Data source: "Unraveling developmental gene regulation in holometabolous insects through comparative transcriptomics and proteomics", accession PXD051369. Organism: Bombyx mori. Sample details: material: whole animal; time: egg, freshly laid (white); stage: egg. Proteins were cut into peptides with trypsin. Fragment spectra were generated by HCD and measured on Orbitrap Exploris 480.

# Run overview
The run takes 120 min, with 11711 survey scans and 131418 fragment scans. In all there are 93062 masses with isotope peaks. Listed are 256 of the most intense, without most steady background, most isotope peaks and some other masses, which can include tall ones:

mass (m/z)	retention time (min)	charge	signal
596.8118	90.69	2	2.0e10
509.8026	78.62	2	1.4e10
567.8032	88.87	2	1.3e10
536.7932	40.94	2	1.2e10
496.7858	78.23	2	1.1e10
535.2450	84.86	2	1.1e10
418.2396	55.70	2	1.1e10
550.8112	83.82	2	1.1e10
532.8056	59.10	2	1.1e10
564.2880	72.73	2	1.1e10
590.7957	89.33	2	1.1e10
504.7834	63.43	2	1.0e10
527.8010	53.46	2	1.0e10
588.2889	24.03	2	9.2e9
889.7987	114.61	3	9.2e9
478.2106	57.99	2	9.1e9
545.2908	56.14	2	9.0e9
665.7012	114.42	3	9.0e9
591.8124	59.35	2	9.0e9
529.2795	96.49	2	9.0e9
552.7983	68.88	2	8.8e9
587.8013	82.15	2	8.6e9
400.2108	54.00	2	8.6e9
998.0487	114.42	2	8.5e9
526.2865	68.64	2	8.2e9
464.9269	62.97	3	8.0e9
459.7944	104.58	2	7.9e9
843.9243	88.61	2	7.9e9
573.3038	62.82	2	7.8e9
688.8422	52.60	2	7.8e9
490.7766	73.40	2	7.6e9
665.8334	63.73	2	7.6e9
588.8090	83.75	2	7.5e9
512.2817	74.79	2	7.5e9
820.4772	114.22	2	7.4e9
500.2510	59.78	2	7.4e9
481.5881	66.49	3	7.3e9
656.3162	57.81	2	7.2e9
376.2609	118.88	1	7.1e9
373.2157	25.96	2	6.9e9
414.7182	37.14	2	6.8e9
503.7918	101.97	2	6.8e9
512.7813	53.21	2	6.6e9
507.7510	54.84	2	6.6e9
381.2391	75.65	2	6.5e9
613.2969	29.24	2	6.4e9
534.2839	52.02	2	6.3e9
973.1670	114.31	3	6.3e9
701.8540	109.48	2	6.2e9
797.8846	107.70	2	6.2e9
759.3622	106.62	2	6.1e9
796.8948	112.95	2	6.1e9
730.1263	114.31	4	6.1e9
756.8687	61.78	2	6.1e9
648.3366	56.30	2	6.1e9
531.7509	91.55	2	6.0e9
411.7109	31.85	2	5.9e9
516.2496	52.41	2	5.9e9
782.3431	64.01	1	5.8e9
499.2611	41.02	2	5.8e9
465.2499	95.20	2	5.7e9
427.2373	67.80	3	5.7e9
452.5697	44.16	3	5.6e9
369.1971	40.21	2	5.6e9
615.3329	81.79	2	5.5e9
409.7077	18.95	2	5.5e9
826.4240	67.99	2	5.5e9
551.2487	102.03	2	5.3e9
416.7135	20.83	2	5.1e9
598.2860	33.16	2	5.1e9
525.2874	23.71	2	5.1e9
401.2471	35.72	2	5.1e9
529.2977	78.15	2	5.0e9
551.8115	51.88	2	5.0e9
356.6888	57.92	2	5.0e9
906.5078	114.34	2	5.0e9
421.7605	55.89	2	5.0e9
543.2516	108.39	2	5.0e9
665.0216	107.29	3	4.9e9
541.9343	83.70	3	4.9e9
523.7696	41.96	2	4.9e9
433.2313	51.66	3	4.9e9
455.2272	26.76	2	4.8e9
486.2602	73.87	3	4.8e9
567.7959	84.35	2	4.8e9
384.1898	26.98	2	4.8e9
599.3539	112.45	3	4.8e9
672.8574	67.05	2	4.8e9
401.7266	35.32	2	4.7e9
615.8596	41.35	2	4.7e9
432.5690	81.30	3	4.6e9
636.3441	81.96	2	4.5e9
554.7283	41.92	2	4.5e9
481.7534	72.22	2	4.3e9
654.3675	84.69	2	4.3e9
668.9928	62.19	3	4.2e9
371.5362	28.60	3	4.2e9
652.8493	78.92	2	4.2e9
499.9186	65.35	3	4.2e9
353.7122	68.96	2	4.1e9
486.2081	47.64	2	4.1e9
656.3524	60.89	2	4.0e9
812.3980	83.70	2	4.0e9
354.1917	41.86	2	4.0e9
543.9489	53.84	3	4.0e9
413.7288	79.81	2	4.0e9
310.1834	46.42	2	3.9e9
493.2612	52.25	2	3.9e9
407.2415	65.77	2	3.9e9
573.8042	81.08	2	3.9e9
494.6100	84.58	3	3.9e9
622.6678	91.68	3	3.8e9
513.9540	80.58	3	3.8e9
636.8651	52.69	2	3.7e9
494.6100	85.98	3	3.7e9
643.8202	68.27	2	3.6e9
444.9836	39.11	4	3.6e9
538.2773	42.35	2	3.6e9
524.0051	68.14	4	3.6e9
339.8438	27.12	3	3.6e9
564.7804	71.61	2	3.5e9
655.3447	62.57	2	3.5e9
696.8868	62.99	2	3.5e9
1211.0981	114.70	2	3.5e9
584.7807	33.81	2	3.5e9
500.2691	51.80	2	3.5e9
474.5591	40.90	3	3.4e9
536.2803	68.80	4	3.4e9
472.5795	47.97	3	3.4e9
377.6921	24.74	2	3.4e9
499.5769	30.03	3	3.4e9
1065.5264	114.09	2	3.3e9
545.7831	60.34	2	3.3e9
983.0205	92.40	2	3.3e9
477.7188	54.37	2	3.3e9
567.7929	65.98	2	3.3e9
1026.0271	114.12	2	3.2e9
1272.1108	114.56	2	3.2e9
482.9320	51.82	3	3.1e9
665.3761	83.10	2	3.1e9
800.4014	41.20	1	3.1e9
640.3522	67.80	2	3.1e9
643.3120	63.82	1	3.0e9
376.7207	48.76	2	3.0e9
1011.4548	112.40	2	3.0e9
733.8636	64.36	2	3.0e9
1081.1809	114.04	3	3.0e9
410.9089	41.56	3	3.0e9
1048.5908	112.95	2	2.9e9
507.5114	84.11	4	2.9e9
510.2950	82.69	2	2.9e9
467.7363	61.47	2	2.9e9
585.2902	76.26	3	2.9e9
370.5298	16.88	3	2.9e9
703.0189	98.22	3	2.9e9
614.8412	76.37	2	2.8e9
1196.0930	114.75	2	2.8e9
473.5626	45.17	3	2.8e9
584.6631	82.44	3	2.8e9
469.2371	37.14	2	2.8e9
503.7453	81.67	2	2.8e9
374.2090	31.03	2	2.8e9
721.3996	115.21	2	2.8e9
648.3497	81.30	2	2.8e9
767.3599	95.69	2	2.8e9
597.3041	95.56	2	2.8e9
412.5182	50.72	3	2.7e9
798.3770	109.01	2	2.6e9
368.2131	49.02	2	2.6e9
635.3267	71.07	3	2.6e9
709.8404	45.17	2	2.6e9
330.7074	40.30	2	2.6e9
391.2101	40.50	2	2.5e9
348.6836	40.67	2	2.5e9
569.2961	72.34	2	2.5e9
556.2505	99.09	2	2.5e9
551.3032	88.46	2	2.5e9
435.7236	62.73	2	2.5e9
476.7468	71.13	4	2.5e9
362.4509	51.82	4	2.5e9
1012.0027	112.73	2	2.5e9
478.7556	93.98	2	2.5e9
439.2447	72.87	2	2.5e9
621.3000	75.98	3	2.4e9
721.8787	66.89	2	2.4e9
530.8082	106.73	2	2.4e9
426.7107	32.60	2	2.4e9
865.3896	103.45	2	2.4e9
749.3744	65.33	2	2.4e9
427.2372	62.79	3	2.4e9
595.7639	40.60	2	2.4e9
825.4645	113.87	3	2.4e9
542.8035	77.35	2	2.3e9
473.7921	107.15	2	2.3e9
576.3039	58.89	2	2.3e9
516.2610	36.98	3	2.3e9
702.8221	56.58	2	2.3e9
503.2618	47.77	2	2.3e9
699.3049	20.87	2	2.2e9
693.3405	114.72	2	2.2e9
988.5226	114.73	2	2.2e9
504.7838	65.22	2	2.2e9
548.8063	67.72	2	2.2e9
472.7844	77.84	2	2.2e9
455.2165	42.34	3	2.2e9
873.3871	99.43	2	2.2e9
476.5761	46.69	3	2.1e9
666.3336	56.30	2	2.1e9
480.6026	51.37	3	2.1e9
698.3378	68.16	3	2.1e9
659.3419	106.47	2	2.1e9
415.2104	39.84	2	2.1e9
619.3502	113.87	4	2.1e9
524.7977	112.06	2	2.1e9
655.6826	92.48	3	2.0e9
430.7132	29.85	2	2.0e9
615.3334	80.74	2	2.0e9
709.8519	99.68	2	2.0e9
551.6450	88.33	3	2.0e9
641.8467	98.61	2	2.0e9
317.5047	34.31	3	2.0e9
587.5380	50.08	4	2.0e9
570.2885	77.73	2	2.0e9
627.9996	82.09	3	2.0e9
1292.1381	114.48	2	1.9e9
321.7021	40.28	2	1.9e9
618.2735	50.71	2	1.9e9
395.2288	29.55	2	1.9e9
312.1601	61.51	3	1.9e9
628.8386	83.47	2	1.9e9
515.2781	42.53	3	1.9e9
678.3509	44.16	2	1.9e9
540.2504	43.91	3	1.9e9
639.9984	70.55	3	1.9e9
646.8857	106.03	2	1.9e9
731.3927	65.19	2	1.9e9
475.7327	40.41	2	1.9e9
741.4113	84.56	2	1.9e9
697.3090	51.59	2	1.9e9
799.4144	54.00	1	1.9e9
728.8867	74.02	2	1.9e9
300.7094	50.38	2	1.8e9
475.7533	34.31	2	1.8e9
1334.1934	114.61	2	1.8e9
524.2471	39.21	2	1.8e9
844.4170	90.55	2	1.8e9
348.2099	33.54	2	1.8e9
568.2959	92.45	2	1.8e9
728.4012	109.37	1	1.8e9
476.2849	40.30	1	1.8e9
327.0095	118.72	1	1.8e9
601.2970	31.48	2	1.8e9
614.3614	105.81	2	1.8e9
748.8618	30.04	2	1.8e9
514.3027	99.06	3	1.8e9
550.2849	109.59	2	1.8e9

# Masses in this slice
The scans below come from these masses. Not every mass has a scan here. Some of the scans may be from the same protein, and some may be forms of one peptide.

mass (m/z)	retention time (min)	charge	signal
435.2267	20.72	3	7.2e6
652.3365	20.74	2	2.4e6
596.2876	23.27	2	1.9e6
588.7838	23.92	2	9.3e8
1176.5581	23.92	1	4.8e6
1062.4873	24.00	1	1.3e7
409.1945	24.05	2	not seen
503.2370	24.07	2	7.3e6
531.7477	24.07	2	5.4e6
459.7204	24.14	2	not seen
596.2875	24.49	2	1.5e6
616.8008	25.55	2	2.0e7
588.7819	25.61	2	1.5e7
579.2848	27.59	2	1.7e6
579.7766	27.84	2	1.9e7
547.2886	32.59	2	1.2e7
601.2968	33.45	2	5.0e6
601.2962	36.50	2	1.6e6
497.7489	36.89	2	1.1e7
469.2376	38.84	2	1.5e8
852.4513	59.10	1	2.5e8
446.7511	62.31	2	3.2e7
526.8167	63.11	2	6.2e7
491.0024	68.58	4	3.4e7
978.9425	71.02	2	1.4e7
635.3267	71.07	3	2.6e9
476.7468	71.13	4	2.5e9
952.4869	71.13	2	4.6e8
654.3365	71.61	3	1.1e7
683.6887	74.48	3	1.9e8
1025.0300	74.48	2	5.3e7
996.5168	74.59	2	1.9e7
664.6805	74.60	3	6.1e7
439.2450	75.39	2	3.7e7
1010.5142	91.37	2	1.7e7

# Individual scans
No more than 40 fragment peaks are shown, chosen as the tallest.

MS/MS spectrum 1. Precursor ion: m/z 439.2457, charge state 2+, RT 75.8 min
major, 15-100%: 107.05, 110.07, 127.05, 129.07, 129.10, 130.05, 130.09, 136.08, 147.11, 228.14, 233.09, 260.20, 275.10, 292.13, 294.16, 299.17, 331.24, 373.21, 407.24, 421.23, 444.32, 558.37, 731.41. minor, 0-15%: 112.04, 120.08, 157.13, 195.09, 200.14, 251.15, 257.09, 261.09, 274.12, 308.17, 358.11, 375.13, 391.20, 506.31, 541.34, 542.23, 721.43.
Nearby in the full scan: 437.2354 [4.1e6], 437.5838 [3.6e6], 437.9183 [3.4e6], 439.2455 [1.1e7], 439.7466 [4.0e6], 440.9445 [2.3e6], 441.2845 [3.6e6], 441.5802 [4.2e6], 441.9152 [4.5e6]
Assignment: (ac)-NYNLALK
ID confidence: 85%
Fragment ions: 129.07 = a1 | 129.10 = y1-H2O | 130.09 = y1-NH3 | 136.08 = imm Y | 147.11 = y1 | 200.14 = int NL-CO | 228.14 = int NL | 260.20 = y2 | 292.13 = a2 | 299.17 = int NLA | 331.24 = y3 | 391.20 = int YNL | 444.32 = y4 | 541.34 = y5-NH3 | 558.37 = y5 | 721.43 = y6

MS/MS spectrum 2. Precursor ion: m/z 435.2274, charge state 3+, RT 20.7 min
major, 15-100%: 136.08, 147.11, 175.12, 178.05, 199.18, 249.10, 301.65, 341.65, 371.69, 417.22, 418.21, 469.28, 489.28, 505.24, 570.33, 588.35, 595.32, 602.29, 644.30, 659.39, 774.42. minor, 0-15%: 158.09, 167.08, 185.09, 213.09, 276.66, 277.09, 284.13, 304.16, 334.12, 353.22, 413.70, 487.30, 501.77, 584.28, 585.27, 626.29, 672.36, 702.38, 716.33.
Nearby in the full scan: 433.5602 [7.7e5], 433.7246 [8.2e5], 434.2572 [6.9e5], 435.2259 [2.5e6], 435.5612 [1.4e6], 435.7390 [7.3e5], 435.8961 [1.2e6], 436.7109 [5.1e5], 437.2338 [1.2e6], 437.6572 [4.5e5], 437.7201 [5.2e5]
Assignment: KLGSTTNPSNER
ID confidence: 99%
Fragment ions: 158.09 = y1-NH3 | 167.08 = int PS-H2O | 175.12 = y1 | 185.09 = int PS | 301.65 = y5^2 | 304.16 = y2 | 418.21 = y3 | 469.28 = b5-H2O | 505.24 = y4 | 570.33 = b6-H2O | 584.28 = y5-H2O | 585.27 = y5-NH3 | 588.35 = b6 | 602.29 = y5 | 702.38 = b7 | 716.33 = y6

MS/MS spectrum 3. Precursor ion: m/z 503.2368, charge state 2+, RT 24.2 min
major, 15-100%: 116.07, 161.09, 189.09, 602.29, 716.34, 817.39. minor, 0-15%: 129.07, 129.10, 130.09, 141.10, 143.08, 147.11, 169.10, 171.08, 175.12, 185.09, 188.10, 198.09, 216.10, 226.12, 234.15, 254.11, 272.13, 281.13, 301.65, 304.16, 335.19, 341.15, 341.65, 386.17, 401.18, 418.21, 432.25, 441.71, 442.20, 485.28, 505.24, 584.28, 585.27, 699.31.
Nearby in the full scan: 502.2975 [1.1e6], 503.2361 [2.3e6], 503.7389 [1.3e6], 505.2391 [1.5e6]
Compared with scan 2, the neutral mass is about 298.20 Da lighter. Recurring here: that scan's y1, y2, y3, y4, y5, y5^2 and y6.
Assignment: STTNPSNER
ID confidence: 99%
Fragment ions: 161.09 = a2 | 171.08 = b2-H2O | 175.12 = y1 | 185.09 = int PS | 188.10 = int TN-CO | 189.09 = b2 | 198.09 = int TN-H2O | 216.10 = int TN | 272.13 = b3-H2O | 301.65 = y5^2 | 304.16 = y2 | 386.17 = b4-H2O | 401.18 = y3-NH3 | 418.21 = y3 | 505.24 = y4 | 584.28 = y5-H2O | 585.27 = y5-NH3 | 602.29 = y5 | 699.31 = y6-NH3 | 716.34 = y6 | 817.39 = y7

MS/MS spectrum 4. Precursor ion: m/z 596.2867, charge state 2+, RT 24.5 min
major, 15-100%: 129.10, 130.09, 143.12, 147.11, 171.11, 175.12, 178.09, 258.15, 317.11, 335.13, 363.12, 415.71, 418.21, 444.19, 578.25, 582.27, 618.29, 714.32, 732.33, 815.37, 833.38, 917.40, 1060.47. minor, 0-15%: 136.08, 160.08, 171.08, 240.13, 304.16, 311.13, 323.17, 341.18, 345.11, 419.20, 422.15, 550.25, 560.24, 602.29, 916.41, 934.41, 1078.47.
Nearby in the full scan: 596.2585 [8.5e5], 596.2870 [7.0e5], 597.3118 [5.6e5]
Against scan 2, this peptide measures about 112.10 Da lighter. Shared peaks include scan 2's y1, y2 and y3.
Assignment: LGSTTNP(ox)SNER
ID confidence: 70%
Fragment ions: 143.12 = a2 | 171.11 = b2 | 175.12 = y1 | 240.13 = b3-H2O | 258.15 = b3 | 304.16 = y2 | 341.18 = b4-H2O | 418.21 = y3 | 618.29 = y5 | 714.32 = y6-H2O | 732.33 = y6 | 815.37 = y7-H2O | 833.38 = y7 | 916.41 = y8-H2O | 917.40 = y8-NH3 | 1060.47 = y10-H2O | 1078.47 = y10

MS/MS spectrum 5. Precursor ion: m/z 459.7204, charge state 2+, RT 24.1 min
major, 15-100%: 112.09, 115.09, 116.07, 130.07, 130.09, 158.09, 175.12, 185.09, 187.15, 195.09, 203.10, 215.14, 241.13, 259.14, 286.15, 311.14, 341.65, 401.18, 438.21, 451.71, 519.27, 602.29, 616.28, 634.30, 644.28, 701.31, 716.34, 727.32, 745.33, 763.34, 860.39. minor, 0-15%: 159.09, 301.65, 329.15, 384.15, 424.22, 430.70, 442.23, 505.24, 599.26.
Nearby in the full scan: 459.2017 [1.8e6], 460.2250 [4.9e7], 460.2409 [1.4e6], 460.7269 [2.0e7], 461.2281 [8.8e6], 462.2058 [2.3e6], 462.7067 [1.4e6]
Compared with scan 3, this peptide measures about 87.03 Da lighter. The peaks in common include that scan's y1, y4, y5, y5^2 and y6.
Assignment: TTNPSNER
ID confidence: 98%
Fragment ions: 112.09 = imm R-NH3 | 158.09 = y1-NH3 | 175.12 = y1 | 185.09 = b2-H2O | 203.10 = b2 | 286.15 = y2-H2O | 301.65 = y5^2 | 401.18 = y3-NH3 | 505.24 = y4 | 602.29 = y5 | 716.34 = y6

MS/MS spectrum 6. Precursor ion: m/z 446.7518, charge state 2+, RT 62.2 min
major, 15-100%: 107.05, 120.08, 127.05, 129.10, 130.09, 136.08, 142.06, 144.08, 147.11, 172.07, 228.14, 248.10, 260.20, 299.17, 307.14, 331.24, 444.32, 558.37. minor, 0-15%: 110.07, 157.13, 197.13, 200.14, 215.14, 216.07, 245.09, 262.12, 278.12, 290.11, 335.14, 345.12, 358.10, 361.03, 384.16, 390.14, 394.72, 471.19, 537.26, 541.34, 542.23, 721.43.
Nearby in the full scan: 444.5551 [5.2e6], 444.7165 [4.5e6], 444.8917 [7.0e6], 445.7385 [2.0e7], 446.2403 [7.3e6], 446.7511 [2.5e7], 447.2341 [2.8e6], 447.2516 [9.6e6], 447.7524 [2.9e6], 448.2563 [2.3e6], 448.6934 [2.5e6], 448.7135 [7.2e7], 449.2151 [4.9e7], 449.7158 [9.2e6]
Against scan 1, the neutral mass is about 15.01 Da heavier. The peaks in common include that scan's y1, y2, y3, y4, y5 and y6.
Assignment: (cam)-NYNLALK
ID confidence: 90%
Fragment ions: 129.10 = y1-H2O | 130.09 = y1-NH3 | 136.08 = imm Y | 144.08 = a1 | 147.11 = y1 | 172.07 = b1 | 200.14 = int NL-CO | 228.14 = int NL | 260.20 = y2 | 278.12 = int YN | 299.17 = int NLA | 307.14 = a2 | 331.24 = y3 | 335.14 = b2 | 444.32 = y4 | 541.34 = y5-NH3 | 558.37 = y5 | 721.43 = y6

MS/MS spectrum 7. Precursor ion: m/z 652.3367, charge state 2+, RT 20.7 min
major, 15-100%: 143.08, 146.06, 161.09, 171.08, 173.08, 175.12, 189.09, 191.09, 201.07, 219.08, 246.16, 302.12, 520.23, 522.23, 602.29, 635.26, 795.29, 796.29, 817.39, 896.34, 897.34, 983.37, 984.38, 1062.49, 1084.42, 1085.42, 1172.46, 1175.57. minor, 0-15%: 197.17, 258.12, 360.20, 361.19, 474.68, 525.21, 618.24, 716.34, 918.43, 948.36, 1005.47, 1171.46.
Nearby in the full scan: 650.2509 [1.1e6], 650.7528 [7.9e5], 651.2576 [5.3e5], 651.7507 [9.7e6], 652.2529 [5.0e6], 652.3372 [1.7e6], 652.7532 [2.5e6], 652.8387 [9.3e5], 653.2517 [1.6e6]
The same neutral mass as scan 2, in a different charge state and at about the same time. Shared peaks include scan 2's y1, y5 and y6.
Assignment: KLGSTTNPSNER
ID confidence: 99%
Fragment ions: 175.12 = y1 | 602.29 = y5 | 716.34 = y6 | 817.39 = y7 | 918.43 = y8 | 1005.47 = y9 | 1062.49 = y10 | 1175.57 = y11

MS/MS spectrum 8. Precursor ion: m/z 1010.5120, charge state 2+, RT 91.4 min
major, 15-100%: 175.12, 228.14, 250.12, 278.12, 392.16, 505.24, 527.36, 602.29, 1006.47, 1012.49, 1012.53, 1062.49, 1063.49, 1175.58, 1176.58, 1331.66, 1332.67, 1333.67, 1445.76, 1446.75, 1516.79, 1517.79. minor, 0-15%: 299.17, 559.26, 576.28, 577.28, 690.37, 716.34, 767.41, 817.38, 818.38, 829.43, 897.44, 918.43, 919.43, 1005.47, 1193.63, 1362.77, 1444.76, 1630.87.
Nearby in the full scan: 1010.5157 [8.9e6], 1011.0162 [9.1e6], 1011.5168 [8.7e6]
Against scan 2, the neutral mass is about 716.35 Da heavier. Recurring here: scan 2's y1, y5 and y6.
Assignment: NYNLALK(fo)LGSTTNPSNER
ID confidence: 90%
Fragment ions: 175.12 = y1 | 250.12 = a2 | 278.12 = b2 | 299.17 = int NLA | 392.16 = b3 | 505.24 = b4 | 559.26 = b5-NH3 | 576.28 = b5 | 602.29 = y5 | 716.34 = y6 | 817.38 = y7 | 918.43 = y8 | 1005.47 = y9 | 1062.49 = y10 | 1175.58 = y11 | 1331.66 = y12 | 1444.76 = y13

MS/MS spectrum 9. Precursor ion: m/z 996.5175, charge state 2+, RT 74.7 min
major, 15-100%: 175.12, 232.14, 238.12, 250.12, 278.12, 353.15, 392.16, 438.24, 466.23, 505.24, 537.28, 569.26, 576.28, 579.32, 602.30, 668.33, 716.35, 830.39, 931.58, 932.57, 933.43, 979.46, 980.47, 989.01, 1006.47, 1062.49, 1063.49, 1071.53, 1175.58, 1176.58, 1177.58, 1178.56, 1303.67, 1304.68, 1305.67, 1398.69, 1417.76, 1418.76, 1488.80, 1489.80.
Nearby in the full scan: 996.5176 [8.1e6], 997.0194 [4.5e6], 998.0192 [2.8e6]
Against scan 8, this peptide measures about 27.99 Da lighter. The peaks in common include scan 8's b3, b4, b5, y1, y5, y6, y10 and y11. Moved by the same mass: that scan's y12 to 1303.67.
Assignment: NYNLALKLGSTTNPSNER
ID confidence: 99%
Fragment ions: 175.12 = y1 | 250.12 = a2 | 278.12 = b2 | 392.16 = b3 | 505.24 = b4 | 576.28 = b5 | 579.32 = b11-H2O^2 | 602.30 = y5 | 716.35 = y6 | 1062.49 = y10 | 1175.58 = y11 | 1303.67 = y12

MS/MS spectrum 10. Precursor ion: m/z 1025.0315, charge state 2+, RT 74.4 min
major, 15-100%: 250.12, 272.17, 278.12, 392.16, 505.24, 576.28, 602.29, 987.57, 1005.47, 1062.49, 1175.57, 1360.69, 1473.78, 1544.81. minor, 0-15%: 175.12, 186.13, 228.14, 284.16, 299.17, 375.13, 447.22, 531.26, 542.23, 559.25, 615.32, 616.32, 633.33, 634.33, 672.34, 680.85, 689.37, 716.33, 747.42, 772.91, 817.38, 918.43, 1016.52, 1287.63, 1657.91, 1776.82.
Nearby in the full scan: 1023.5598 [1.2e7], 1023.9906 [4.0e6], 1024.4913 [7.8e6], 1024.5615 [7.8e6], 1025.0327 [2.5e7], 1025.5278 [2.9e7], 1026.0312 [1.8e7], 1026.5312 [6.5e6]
Relative to scan 9, the neutral mass is about 57.03 Da heavier. Shared peaks include that scan's b3, b4, b5, y1, y5, y6, y10 and y11. Moved by the same mass: that scan's y12 to 1360.69.
Assignment: NYNLALK(cam)LGSTTNPSNER
ID confidence: 90%
Fragment ions: 175.12 = y1 | 228.14 = int NL | 250.12 = a2 | 278.12 = b2 | 299.17 = int NLA | 375.13 = b3-NH3 | 392.16 = b3 | 505.24 = b4 | 559.25 = b5-NH3 | 576.28 = b5 | 602.29 = y5 | 672.34 = b6-NH3 | 680.85 = y12^2 | 689.37 = b6 | 716.33 = y6 | 772.91 = b14^2 | 817.38 = y7 | 918.43 = y8 | 987.57 = b8 | 1005.47 = y9 | 1016.52 = precursor-NH3^2 | 1062.49 = y10 | 1175.57 = y11 | 1360.69 = y12 | 1473.78 = y13 | 1544.81 = b14 | 1657.91 = y15

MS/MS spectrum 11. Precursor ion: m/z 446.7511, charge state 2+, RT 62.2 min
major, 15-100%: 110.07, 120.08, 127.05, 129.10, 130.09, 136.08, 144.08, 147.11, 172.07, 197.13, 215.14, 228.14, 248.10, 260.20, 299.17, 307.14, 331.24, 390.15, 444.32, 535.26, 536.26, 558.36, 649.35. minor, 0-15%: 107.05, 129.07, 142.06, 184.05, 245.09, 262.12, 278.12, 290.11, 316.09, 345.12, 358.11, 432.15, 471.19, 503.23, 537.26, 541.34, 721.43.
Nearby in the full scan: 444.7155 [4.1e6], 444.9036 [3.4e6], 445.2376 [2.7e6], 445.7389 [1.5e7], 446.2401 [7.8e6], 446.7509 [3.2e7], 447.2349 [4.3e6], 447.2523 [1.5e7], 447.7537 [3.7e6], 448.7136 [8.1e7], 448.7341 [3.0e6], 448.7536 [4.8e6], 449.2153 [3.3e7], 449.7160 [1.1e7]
The same precursor as scan 6 and at about the same time. Recurring here: that scan's b1, y1, y2, y3, y4, y5 and y6.
Assignment: (cam)-NYNLALK
ID confidence: 85%
Fragment ions: 129.10 = y1-H2O | 130.09 = y1-NH3 | 136.08 = imm Y | 144.08 = a1 | 147.11 = y1 | 172.07 = b1 | 228.14 = int NL | 260.20 = y2 | 278.12 = int YN | 299.17 = int NLA | 307.14 = a2 | 331.24 = y3 | 432.15 = b3-NH3 | 444.32 = y4 | 541.34 = y5-NH3 | 558.36 = y5 | 721.43 = y6

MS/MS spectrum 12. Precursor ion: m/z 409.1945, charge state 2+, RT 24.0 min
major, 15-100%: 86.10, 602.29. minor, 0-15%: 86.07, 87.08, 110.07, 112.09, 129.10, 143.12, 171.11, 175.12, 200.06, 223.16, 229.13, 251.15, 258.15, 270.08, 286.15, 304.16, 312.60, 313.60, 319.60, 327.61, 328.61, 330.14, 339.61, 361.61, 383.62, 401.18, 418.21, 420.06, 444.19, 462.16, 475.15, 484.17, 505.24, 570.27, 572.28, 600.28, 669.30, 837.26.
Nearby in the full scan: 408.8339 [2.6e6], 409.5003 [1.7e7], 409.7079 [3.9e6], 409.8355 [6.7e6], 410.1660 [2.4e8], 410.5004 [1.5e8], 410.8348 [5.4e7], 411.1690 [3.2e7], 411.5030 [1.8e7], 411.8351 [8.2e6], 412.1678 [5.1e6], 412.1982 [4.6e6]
Relative to scan 5, this peptide measures about 101.05 Da lighter. Shared peaks include that scan's y1, y4 and y5.
Assignment: TNPSNER
ID confidence: 99%
Fragment ions: 112.09 = imm R-NH3 | 175.12 = y1 | 286.15 = y2-H2O | 304.16 = y2 | 401.18 = y3-NH3 | 418.21 = y3 | 505.24 = y4 | 602.29 = y5

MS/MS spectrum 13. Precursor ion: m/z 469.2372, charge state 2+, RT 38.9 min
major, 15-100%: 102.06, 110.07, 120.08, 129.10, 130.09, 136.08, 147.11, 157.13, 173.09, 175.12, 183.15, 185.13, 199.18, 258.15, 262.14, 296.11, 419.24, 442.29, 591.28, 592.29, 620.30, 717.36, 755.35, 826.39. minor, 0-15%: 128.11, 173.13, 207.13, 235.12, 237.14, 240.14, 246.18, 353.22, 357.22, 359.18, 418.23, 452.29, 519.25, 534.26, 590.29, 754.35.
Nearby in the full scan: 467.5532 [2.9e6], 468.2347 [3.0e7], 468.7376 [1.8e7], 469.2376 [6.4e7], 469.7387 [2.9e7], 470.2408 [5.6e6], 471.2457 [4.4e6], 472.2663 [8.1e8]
Assignment: IAYGDGVDK
ID confidence: 99%
Fragment ions: 129.10 = y1-H2O | 130.09 = y1-NH3 | 136.08 = imm Y | 147.11 = y1 | 157.13 = a2 | 185.13 = b2 | 262.14 = y2 | 418.23 = y4 | 590.29 = y6

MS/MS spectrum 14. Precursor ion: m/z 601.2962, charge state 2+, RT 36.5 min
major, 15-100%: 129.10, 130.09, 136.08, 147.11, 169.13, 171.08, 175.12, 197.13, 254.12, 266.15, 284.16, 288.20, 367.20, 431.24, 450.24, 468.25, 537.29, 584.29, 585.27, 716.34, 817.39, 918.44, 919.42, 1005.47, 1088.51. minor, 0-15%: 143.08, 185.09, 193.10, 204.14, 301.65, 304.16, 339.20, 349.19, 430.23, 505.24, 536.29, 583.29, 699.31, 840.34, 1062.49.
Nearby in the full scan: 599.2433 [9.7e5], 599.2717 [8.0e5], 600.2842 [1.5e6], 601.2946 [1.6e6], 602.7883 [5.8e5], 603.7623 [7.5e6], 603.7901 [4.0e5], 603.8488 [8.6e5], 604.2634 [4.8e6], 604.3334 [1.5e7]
Relative to scan 7, the neutral mass is about 102.08 Da lighter. The peaks in common include scan 7's y1, y6, y7, y8, y9 and y10.
Assignment: (+26)-LGSTTNPSNER
ID confidence: 90%
Fragment ions: 169.13 = a2 | 175.12 = y1 | 185.09 = int PS | 197.13 = b2 | 266.15 = b3-H2O | 284.16 = b3 | 301.65 = y5^2 | 304.16 = y2 | 367.20 = b4-H2O | 468.25 = b5-H2O | 505.24 = y4 | 584.29 = y5-H2O | 585.27 = y5-NH3 | 699.31 = y6-NH3 | 716.34 = y6 | 817.39 = y7 | 918.44 = y8 | 1005.47 = y9 | 1062.49 = y10

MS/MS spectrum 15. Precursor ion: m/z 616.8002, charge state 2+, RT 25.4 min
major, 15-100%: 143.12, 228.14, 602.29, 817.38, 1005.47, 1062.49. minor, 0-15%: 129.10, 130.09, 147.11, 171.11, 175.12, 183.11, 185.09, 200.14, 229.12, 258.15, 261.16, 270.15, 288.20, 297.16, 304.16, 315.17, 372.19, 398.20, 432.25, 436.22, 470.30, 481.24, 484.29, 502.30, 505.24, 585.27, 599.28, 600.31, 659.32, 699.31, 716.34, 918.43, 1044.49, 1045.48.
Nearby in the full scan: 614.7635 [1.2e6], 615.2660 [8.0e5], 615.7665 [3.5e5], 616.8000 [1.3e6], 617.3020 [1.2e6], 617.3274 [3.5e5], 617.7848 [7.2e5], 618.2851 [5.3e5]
Relative to scan 14, the neutral mass is about 31.01 Da heavier. Recurring here: scan 14's y1, y2, y4, y6, y7, y8, y9 and y10. Shifted by that mass: that scan's b2 to 228.14, b3 to 315.17.
Assignment: (cam)-LGSTTNPSNER
ID confidence: 80%
Fragment ions: 143.12 = a1 | 171.11 = b1 | 175.12 = y1 | 185.09 = int PS | 200.14 = a2 | 228.14 = b2 | 297.16 = b3-H2O | 304.16 = y2 | 315.17 = b3 | 398.20 = b4-H2O | 505.24 = y4 | 585.27 = y5-NH3 | 602.29 = y5 | 699.31 = y6-NH3 | 716.34 = y6 | 817.38 = y7 | 918.43 = y8 | 1005.47 = y9 | 1062.49 = y10

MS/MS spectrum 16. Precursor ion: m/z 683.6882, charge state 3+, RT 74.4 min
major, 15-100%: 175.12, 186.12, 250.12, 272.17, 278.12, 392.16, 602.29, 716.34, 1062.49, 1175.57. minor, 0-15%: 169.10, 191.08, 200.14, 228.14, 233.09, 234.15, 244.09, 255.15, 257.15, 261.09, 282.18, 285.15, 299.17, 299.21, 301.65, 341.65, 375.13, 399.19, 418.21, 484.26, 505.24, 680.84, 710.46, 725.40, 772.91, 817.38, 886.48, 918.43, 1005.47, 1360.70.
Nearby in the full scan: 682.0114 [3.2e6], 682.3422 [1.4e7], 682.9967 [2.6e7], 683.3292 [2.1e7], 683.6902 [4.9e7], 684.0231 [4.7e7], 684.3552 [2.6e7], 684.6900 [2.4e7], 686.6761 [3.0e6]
Same neutral mass as scan 10, in a different charge state and at about the same time. Shared peaks include scan 10's y6, y7, y8, y9, y10, y11, y12 and y12^2.
Assignment: NYNLALK(cam)LGSTTNPSNER
ID confidence: 90%
Fragment ions: 175.12 = y1 | 200.14 = int NL-CO | 228.14 = int NL | 244.09 = int NE | 250.12 = a2 | 261.09 = b2-NH3 | 278.12 = b2 | 299.17 = int NLA | 299.21 = int LK(cam) | 301.65 = y5^2 | 375.13 = b3-NH3 | 392.16 = b3 | 418.21 = y3 | 505.24 = b4 | 602.29 = y5 | 680.84 = y12^2 | 716.34 = y6 | 772.91 = b14^2 | 817.38 = y7 | 886.48 = y16^2 | 918.43 = y8 | 1005.47 = y9 | 1062.49 = y10 | 1175.57 = y11 | 1360.70 = y12

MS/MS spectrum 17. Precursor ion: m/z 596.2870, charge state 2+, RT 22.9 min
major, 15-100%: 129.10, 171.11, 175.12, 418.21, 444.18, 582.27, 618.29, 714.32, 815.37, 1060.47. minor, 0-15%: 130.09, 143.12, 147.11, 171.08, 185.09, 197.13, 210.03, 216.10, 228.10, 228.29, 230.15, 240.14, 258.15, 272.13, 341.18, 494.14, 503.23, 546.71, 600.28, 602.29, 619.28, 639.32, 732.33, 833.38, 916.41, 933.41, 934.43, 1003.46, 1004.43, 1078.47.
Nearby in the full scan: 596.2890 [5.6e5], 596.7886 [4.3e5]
Assignment: LGSTTNP(ox)SNER
ID confidence: 70%
Fragment ions: 143.12 = a2 | 171.11 = b2 | 175.12 = y1 | 216.10 = int TN | 228.10 = int NP(ox) | 230.15 = a3 | 240.14 = b3-H2O | 258.15 = b3 | 341.18 = b4-H2O | 418.21 = y3 | 600.28 = y5-H2O | 618.29 = y5 | 714.32 = y6-H2O | 732.33 = y6 | 815.37 = y7-H2O | 833.38 = y7 | 916.41 = y8-H2O | 934.43 = y8 | 1003.46 = y9-H2O | 1004.43 = y9-NH3 | 1060.47 = y10-H2O | 1078.47 = y10

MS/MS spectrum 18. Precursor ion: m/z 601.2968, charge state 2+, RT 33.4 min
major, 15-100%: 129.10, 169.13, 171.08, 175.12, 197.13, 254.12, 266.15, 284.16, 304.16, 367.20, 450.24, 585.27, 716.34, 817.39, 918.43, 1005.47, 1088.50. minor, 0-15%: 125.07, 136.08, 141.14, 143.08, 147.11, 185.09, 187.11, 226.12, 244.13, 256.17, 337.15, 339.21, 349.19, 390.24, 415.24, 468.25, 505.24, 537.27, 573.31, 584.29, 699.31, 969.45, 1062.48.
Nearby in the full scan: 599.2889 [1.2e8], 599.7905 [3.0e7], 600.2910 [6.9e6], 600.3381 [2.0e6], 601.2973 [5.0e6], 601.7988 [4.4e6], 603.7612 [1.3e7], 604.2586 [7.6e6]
The same precursor as scan 14, but 3 min earlier. Shared peaks include scan 14's y1, y2, y4, y6, y7, y8, y9 and y10.
Assignment: (+26)-LGSTTNPSNER
ID confidence: 85%
Fragment ions: 169.13 = a2 | 175.12 = y1 | 185.09 = int PS | 197.13 = b2 | 256.17 = a3 | 266.15 = b3-H2O | 284.16 = b3 | 304.16 = y2 | 367.20 = b4-H2O | 468.25 = b5-H2O | 505.24 = y4 | 585.27 = y5-NH3 | 699.31 = y6-NH3 | 716.34 = y6 | 817.39 = y7 | 918.43 = y8 | 1005.47 = y9 | 1062.48 = y10

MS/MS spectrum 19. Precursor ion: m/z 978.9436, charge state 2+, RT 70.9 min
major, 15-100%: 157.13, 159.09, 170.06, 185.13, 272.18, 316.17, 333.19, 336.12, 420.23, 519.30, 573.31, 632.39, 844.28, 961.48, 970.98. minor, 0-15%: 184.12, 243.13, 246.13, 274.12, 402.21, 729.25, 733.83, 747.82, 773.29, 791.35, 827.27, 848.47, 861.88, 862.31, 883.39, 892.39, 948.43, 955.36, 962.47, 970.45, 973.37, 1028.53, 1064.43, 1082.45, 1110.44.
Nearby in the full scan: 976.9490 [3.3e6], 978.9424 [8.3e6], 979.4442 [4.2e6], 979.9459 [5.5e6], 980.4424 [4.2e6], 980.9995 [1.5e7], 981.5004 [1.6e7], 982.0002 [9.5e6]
Assignment: IAYGDGVDKHTDLVSWK with an iron(III) ion in place of three protons (+52.911 Da) (unlocalised)
ID confidence: 40%
Fragment ions: 157.13 = a2 | 159.09 = imm W | 185.13 = b2 | 316.17 = y2-NH3 | 333.19 = y2 | 402.21 = y3-H2O | 420.23 = y3 | 519.30 = y4 | 632.39 = y5 | 729.25 = b7

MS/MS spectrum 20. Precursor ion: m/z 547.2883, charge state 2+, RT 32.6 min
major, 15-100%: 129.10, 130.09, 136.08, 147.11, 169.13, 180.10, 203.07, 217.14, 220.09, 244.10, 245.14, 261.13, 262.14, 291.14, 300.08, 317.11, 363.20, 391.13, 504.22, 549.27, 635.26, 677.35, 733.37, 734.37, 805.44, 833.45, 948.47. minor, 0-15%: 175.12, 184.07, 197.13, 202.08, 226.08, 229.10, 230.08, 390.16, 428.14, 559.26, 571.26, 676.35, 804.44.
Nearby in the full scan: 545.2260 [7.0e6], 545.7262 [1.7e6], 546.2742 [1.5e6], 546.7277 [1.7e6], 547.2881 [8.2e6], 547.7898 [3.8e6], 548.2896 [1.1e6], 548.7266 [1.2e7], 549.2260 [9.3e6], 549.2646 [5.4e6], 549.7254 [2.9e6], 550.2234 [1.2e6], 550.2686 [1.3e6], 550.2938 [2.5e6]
Assignment: RIAYGDGVDK
ID confidence: 80%
Fragment ions: 129.10 = y1-H2O | 130.09 = y1-NH3 | 136.08 = imm Y | 147.11 = y1 | 262.14 = y2 | 676.35 = b6 | 733.37 = b7

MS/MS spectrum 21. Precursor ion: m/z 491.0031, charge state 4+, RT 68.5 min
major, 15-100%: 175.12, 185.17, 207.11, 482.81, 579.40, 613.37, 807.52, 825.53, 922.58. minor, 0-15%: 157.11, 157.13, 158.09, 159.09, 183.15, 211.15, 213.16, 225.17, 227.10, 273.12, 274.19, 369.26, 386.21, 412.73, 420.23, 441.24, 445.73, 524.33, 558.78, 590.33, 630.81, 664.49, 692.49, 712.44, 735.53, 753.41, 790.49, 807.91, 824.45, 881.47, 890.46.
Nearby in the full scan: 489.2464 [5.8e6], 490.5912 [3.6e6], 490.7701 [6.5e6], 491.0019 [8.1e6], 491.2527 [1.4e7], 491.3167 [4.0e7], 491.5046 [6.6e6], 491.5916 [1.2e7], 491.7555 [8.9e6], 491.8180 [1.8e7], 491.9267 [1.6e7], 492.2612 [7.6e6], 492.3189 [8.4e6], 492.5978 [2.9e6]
Assignment: unknown

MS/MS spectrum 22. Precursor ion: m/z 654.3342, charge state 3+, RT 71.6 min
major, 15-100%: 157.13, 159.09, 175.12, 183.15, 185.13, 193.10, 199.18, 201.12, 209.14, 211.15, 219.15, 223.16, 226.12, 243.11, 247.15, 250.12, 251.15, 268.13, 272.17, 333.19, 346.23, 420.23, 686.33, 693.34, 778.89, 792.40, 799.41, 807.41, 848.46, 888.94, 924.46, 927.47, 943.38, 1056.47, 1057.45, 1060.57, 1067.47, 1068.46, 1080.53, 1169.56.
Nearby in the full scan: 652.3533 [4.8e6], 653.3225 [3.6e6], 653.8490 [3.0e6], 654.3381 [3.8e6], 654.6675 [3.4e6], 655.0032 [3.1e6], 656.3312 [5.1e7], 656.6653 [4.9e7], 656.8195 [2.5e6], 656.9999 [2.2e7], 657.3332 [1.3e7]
Assignment: IAYGDGVDK(cam)HTDLVSWK
ID confidence: 20%
Also possible: IAYGDGVDKH(cam)TDLVSWK (15%)
Fragment ions (first sequence): 157.13 = a2 | 159.09 = imm W | 185.13 = b2 | 333.19 = y2 | 420.23 = y3 | 778.89 = y13^2 | 807.41 = y14^2 | 848.46 = y7 | 888.94 = y15^2 | 924.46 = y16^2

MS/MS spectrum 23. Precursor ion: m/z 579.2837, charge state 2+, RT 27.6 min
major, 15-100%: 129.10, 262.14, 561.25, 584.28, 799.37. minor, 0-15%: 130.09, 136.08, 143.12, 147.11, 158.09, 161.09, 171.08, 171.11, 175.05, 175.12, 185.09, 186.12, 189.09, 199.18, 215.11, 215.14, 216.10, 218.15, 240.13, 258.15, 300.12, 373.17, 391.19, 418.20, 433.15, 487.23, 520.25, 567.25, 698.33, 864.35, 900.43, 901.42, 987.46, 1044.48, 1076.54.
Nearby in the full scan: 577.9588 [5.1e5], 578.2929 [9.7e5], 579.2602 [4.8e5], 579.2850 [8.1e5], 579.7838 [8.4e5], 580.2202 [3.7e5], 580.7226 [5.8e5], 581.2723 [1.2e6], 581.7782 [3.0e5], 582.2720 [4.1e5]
Assignment: LGSTTNPS(-h2o)NER
ID confidence: 75%
Also possible: LGSTTNPSNE(-h2o)R (10%)
Fragment ions (first sequence): 143.12 = a2 | 158.09 = y1-NH3 | 161.09 = int ST-CO | 171.08 = int ST-H2O | 171.11 = b2 | 175.12 = y1 | 189.09 = int ST | 216.10 = int TN | 240.13 = b3-H2O | 258.15 = b3 | 391.19 = y7-H2O^2 | 487.23 = y4 | 584.28 = y5 | 698.33 = y6 | 799.37 = y7 | 900.43 = y8 | 987.46 = y9 | 1044.48 = y10

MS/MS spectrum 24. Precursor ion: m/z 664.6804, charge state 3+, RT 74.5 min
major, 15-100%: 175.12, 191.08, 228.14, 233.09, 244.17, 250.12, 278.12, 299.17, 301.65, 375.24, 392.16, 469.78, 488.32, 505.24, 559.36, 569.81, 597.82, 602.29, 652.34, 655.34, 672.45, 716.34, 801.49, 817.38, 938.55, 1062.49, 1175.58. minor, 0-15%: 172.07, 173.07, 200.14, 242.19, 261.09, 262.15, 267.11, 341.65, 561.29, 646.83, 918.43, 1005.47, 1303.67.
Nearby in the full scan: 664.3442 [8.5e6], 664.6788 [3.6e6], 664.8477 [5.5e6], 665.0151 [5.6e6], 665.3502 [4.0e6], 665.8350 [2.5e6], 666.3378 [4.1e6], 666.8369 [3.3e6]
Same neutral mass as scan 9, at another charge and at about the same time. Recurring here: scan 9's b3, b4, y1, y5, y6, y10, y11 and y12.
Assignment: NYNLALKLGSTTNPSNER
ID confidence: 99%
Fragment ions: 175.12 = y1 | 200.14 = int NL-CO | 228.14 = int NL | 242.19 = int LK | 250.12 = a2 | 261.09 = b2-NH3 | 278.12 = b2 | 299.17 = int NLA | 301.65 = y5^2 | 392.16 = b3 | 505.24 = b4 | 602.29 = y5 | 652.34 = y12^2 | 716.34 = y6 | 817.38 = y7 | 918.43 = y8 | 1005.47 = y9 | 1062.49 = y10 | 1175.58 = y11 | 1303.67 = y12

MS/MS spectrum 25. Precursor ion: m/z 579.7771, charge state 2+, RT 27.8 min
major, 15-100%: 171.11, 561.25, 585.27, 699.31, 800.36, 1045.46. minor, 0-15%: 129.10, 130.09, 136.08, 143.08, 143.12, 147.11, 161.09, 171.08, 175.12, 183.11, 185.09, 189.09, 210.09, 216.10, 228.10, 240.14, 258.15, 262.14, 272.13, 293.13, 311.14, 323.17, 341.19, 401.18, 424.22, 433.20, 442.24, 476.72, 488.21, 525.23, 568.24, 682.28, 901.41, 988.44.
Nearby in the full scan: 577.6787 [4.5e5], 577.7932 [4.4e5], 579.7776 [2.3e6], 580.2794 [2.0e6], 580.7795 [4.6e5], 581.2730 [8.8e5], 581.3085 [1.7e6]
Assignment: LGSTTNPSN(-nh3)ER
ID confidence: 70%
Fragment ions: 143.12 = a2 | 161.09 = int ST-CO | 171.08 = int ST-H2O | 171.11 = b2 | 175.12 = y1 | 185.09 = int PS | 189.09 = int ST | 216.10 = int TN | 240.14 = b3-H2O | 258.15 = b3 | 293.13 = y5^2 | 341.19 = b4-H2O | 401.18 = y3 | 442.24 = b5-H2O | 488.21 = y4 | 568.24 = y5-NH3 | 585.27 = y5 | 682.28 = y6-NH3 | 699.31 = y6 | 800.36 = y7 | 901.41 = y8 | 988.44 = y9 | 1045.46 = y10

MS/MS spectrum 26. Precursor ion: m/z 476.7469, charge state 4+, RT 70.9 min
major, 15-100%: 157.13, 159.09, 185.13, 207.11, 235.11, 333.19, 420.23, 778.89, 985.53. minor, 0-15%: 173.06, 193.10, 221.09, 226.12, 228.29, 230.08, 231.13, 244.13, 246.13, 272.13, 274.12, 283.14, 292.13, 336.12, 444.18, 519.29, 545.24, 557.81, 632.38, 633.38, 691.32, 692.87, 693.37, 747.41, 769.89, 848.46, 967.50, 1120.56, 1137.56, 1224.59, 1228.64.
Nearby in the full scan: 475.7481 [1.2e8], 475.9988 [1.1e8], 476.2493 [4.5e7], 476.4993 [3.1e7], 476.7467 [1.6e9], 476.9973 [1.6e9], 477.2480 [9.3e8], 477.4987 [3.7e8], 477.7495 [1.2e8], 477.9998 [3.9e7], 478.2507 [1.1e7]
Assignment: IAYGDGVDKHTDLVSWK
ID confidence: 99%
Fragment ions: 157.13 = a2 | 159.09 = imm W | 173.06 = int GD | 185.13 = b2 | 193.10 = int YG-CO | 207.11 = int AY-CO | 221.09 = int YG | 230.08 = int GDG | 235.11 = int AY | 244.13 = int DK | 246.13 = int SW-CO | 272.13 = int DGV | 274.12 = int SW | 292.13 = int AYG | 333.19 = y2 | 336.12 = int YGD | 420.23 = y3 | 519.29 = y4 | 632.38 = y5 | 692.87 = y12^2 | 747.41 = y6 | 769.89 = y14-H2O^2 | 778.89 = y14^2 | 848.46 = y7 | 967.50 = y8-H2O | 985.53 = y8 | 1228.64 = y10

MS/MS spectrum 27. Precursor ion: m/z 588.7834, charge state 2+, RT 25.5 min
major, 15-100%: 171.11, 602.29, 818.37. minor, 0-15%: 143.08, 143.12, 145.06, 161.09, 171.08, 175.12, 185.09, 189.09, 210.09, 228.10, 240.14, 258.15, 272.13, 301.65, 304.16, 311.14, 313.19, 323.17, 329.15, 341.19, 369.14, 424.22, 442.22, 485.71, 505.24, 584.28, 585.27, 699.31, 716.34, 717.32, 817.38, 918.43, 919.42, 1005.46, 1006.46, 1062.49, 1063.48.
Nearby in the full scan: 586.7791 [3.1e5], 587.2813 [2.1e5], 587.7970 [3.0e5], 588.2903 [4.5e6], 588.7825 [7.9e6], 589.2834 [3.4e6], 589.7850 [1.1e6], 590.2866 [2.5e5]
Compared with scan 14, this peptide measures about 25.03 Da lighter. The peaks in common include that scan's y1, y2, y4 and y5^2.
Assignment: LGSTTN(deam)PSNER
ID confidence: 95%
Fragment ions: 143.12 = a2 | 145.06 = int GS | 161.09 = int ST-CO | 171.08 = int ST-H2O | 171.11 = b2 | 175.12 = y1 | 185.09 = int PS | 189.09 = int ST | 240.14 = b3-H2O | 258.15 = b3 | 301.65 = y5^2 | 304.16 = y2 | 341.19 = b4-H2O | 505.24 = y4 | 584.28 = y5-H2O | 585.27 = y5-NH3 | 602.29 = y5 | 699.31 = y6-H2O | 717.32 = y6 | 818.37 = y7 | 919.42 = y8 | 1006.46 = y9 | 1063.48 = y10

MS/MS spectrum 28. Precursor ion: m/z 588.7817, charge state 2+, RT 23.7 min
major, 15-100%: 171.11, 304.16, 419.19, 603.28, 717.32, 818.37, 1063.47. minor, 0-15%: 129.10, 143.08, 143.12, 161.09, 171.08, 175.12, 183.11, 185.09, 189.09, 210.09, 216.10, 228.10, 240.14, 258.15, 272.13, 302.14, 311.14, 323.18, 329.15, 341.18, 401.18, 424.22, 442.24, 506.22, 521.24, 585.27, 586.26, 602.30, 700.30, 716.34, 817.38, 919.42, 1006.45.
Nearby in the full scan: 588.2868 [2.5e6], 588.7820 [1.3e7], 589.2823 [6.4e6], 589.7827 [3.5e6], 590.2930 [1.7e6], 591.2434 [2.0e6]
The same precursor as scan 27, but 2 min earlier. A modification may sit on another residue here, which would move the fragments between the two sites. The peaks in common include scan 27's b3, y1, y2, y6, y7, y8, y9 and y10.
Assignment: LGSTTNPSN(deam)ER
ID confidence: 99%
Fragment ions: 143.12 = a2 | 161.09 = int ST-CO | 171.08 = int ST-H2O | 171.11 = b2 | 175.12 = y1 | 185.09 = int PS | 189.09 = int ST | 216.10 = int TN | 240.14 = b3-H2O | 258.15 = b3 | 302.14 = y5^2 | 304.16 = y2 | 341.18 = b4-H2O | 401.18 = y3-H2O | 419.19 = y3 | 442.24 = b5-H2O | 506.22 = y4 | 585.27 = y5-H2O | 603.28 = y5 | 700.30 = y6-NH3 | 717.32 = y6 | 818.37 = y7 | 919.42 = y8 | 1006.45 = y9 | 1063.47 = y10

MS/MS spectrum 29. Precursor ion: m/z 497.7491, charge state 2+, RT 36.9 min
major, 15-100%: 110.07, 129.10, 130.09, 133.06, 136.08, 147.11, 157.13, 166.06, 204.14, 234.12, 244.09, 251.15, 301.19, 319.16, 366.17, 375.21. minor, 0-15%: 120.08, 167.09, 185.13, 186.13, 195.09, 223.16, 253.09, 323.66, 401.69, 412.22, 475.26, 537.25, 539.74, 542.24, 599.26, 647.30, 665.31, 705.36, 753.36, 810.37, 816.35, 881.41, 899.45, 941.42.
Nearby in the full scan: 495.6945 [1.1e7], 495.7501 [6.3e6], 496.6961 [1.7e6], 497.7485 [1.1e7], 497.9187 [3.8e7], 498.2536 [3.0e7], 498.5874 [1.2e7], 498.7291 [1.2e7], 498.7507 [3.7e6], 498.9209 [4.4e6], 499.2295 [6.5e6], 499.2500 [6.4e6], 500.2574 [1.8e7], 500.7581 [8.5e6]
Against scan 13, the neutral mass is about 57.02 Da heavier. Shared peaks include that scan's b2 and y1. Shifted by that mass: that scan's y2 to 319.16, y4 to 475.26, y6 to 647.30.
Assignment: IAYGDGVD(cam)K
ID confidence: 70%
Fragment ions: 129.10 = y1-H2O | 130.09 = y1-NH3 | 136.08 = imm Y | 147.11 = y1 | 157.13 = a2 | 185.13 = b2 | 319.16 = y2 | 475.26 = y4 | 647.30 = y6 | 810.37 = y7 | 881.41 = y8

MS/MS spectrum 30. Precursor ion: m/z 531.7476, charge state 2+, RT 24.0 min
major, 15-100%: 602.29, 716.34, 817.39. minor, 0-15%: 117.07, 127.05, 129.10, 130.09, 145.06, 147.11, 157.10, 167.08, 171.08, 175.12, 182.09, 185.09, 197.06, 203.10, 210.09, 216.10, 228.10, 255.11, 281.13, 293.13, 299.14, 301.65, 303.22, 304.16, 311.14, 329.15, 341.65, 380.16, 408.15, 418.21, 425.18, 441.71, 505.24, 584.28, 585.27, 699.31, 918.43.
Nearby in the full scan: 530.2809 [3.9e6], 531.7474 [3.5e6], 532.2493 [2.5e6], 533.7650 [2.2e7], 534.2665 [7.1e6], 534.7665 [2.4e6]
Relative to scan 3, this peptide measures about 57.02 Da heavier. The two peak together, so the shorter may have broken off the longer in the ion source. The peaks in common include that scan's y1, y2, y3, y4, y5, y5^2, y6 and y7.
Assignment: GSTTNPSNER
ID confidence: 99%
Fragment ions: 117.07 = a2 | 127.05 = b2-H2O | 145.06 = b2 | 157.10 = int PS-CO | 167.08 = int PS-H2O | 175.12 = y1 | 185.09 = int PS | 203.10 = int TT | 216.10 = int TN | 228.10 = b3-H2O | 281.13 = int NPS-H2O | 299.14 = int NPS | 301.65 = y5^2 | 304.16 = y2 | 329.15 = b4-H2O | 418.21 = y3 | 505.24 = y4 | 584.28 = y5-H2O | 585.27 = y5-NH3 | 602.29 = y5 | 699.31 = y6-NH3 | 716.34 = y6 | 817.39 = y7 | 918.43 = y8

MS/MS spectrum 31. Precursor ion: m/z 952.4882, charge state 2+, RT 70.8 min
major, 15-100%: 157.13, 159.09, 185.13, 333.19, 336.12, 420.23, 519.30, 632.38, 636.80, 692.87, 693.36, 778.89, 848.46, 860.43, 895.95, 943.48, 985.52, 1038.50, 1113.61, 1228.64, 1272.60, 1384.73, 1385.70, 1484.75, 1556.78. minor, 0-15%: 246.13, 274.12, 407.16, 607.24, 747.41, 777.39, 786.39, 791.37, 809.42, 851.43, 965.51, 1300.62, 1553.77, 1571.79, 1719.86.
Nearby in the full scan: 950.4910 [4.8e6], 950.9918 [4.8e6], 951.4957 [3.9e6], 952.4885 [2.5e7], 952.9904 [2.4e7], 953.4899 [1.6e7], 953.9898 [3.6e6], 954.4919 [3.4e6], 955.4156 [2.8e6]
The same neutral mass as scan 26, at another charge and at about the same time. The peaks in common include scan 26's y4, y5, y6, y7, y8, y10, y12^2 and y14^2.
Assignment: IAYGDGVDKHTDLVSWK
ID confidence: 99%
Fragment ions: 157.13 = a2 | 159.09 = imm W | 185.13 = b2 | 246.13 = int SW-CO | 274.12 = int SW | 333.19 = y2 | 336.12 = int YGD | 407.16 = int AYGD | 420.23 = y3 | 519.30 = y4 | 632.38 = y5 | 636.80 = b12^2 | 692.87 = y12^2 | 747.41 = y6 | 777.39 = b15-H2O^2 | 778.89 = y14^2 | 786.39 = b15^2 | 791.37 = b8 | 848.46 = y7 | 851.43 = y15-H2O^2 | 860.43 = y15^2 | 895.95 = y16^2 | 943.48 = precursor-H2O^2 | 985.52 = y8 | 1038.50 = b10-H2O | 1113.61 = y9 | 1228.64 = y10 | 1272.60 = b12 | 1384.73 = y12 | 1484.75 = b14 | 1553.77 = b15-H2O | 1556.78 = y14 | 1571.79 = b15 | 1719.86 = y15

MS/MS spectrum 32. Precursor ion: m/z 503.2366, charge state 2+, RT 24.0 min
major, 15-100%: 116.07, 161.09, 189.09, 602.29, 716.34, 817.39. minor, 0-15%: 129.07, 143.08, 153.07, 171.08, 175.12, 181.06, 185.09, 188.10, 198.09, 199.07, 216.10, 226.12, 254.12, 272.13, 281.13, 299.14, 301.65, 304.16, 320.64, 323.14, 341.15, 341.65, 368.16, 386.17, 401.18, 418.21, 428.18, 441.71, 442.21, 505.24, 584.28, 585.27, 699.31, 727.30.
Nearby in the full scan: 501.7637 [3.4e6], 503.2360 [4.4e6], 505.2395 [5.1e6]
Same precursor as scan 3 and at about the same time. Shared peaks include scan 3's y1, y2, y3, y4, y5, y5^2, y6 and y7.
Assignment: STTNPSNER
ID confidence: 99%
Fragment ions: 161.09 = a2 | 171.08 = b2-H2O | 175.12 = y1 | 185.09 = int PS | 188.10 = int TN-CO | 189.09 = b2 | 198.09 = int TN-H2O | 216.10 = int TN | 272.13 = b3-H2O | 281.13 = int NPS-H2O | 299.14 = int NPS | 301.65 = y5^2 | 304.16 = y2 | 386.17 = b4-H2O | 401.18 = y3-NH3 | 418.21 = y3 | 428.18 = int PSNE | 505.24 = y4 | 584.28 = y5-H2O | 585.27 = y5-NH3 | 602.29 = y5 | 699.31 = y6-NH3 | 716.34 = y6 | 817.39 = y7

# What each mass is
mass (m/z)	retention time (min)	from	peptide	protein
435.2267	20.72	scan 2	KLGSTTNPSNER	Low molecular mass lipoprotein PBMHP-12 (P09335)
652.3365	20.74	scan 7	KLGSTTNPSNER	Low molecular mass lipoprotein PBMHP-12 (P09335)
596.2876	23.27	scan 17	LGSTTNP(ox)SNER (uncertain)	Low molecular mass lipoprotein PBMHP-12 (P09335), if the peptide is right
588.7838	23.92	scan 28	LGSTTNPSN(deam)ER	Low molecular mass lipoprotein PBMHP-12 (P09335)
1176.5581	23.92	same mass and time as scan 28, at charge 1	LGSTTNPSN(deam)ER	Low molecular mass lipoprotein PBMHP-12 (P09335)
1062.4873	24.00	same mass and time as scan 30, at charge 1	GSTTNPSNER	Low molecular mass lipoprotein PBMHP-12 (P09335)
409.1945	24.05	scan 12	TNPSNER	Low molecular mass lipoprotein PBMHP-12 (P09335)
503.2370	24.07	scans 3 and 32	STTNPSNER	Low molecular mass lipoprotein PBMHP-12 (P09335)
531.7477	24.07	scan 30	GSTTNPSNER	Low molecular mass lipoprotein PBMHP-12 (P09335)
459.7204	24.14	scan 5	TTNPSNER	Low molecular mass lipoprotein PBMHP-12 (P09335)
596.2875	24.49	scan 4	LGSTTNP(ox)SNER (uncertain)	Low molecular mass lipoprotein PBMHP-12 (P09335), if the peptide is right
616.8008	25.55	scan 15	(cam)-LGSTTNPSNER (uncertain)	Low molecular mass lipoprotein PBMHP-12 (P09335), if the peptide is right
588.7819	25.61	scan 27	LGSTTN(deam)PSNER	Low molecular mass lipoprotein PBMHP-12 (P09335)
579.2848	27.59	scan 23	LGSTTNPS(-h2o)NER (site uncertain)	Low molecular mass lipoprotein PBMHP-12 (P09335)
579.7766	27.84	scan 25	LGSTTNPSN(-nh3)ER (uncertain)	Low molecular mass lipoprotein PBMHP-12 (P09335), if the peptide is right
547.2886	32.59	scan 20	RIAYGDGVDK (uncertain)	Low molecular mass lipoprotein PBMHP-12 (P09335), if the peptide is right
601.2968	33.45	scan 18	(+26)-LGSTTNPSNER	Low molecular mass lipoprotein PBMHP-12 (P09335)
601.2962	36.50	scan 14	(+26)-LGSTTNPSNER	Low molecular mass lipoprotein PBMHP-12 (P09335)
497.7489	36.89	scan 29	IAYGDGVD(cam)K (uncertain)	Low molecular mass lipoprotein PBMHP-12 (P09335), if the peptide is right
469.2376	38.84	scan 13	IAYGDGVDK	Low molecular mass lipoprotein PBMHP-12 (P09335)
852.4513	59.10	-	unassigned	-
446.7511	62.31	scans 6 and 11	(cam)-NYNLALK	Low molecular mass lipoprotein PBMHP-12 (P09335) (or a close relative)
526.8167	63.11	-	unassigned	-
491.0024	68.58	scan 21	unassigned	-
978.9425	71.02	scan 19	IAYGDGVDKHTDLVSWK with an iron(III) ion in place of three protons (+52.911 Da); the site is not settled (only a guess)	Low molecular mass lipoprotein PBMHP-12 (P09335), if the peptide is right
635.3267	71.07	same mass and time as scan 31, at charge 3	IAYGDGVDKHTDLVSWK	Low molecular mass lipoprotein PBMHP-12 (P09335)
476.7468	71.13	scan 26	IAYGDGVDKHTDLVSWK	Low molecular mass lipoprotein PBMHP-12 (P09335)
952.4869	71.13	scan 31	IAYGDGVDKHTDLVSWK	Low molecular mass lipoprotein PBMHP-12 (P09335)
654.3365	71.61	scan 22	IAYGDGVDK(cam)HTDLVSWK (only a guess)	Low molecular mass lipoprotein PBMHP-12 (P09335), if the peptide is right
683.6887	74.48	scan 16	NYNLALK(cam)LGSTTNPSNER	Low molecular mass lipoprotein PBMHP-12 (P09335)
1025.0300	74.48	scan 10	NYNLALK(cam)LGSTTNPSNER	Low molecular mass lipoprotein PBMHP-12 (P09335)
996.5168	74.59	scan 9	NYNLALKLGSTTNPSNER	Low molecular mass lipoprotein PBMHP-12 (P09335)
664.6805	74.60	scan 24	NYNLALKLGSTTNPSNER	Low molecular mass lipoprotein PBMHP-12 (P09335)
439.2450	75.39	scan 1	(ac)-NYNLALK	Low molecular mass lipoprotein PBMHP-12 (P09335) (or a close relative)
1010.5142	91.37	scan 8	NYNLALK(fo)LGSTTNPSNER	Low molecular mass lipoprotein PBMHP-12 (P09335)

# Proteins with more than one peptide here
- Scans 1, 2, 3, 5, 6, 7, 8, 9, 10, 11, 12, 13, 14, 16, 18, 23, 24, 26, 27, 28, 30, 31 and 32: 10 peptides of Low molecular mass lipoprotein PBMHP-12 (P09335). These scans cover residues 119-153 of its 264 residues. 1 of the peptides could also come from a close relative. Scans 4, 15, 17, 19, 20, 22, 25 and 29 may belong here too.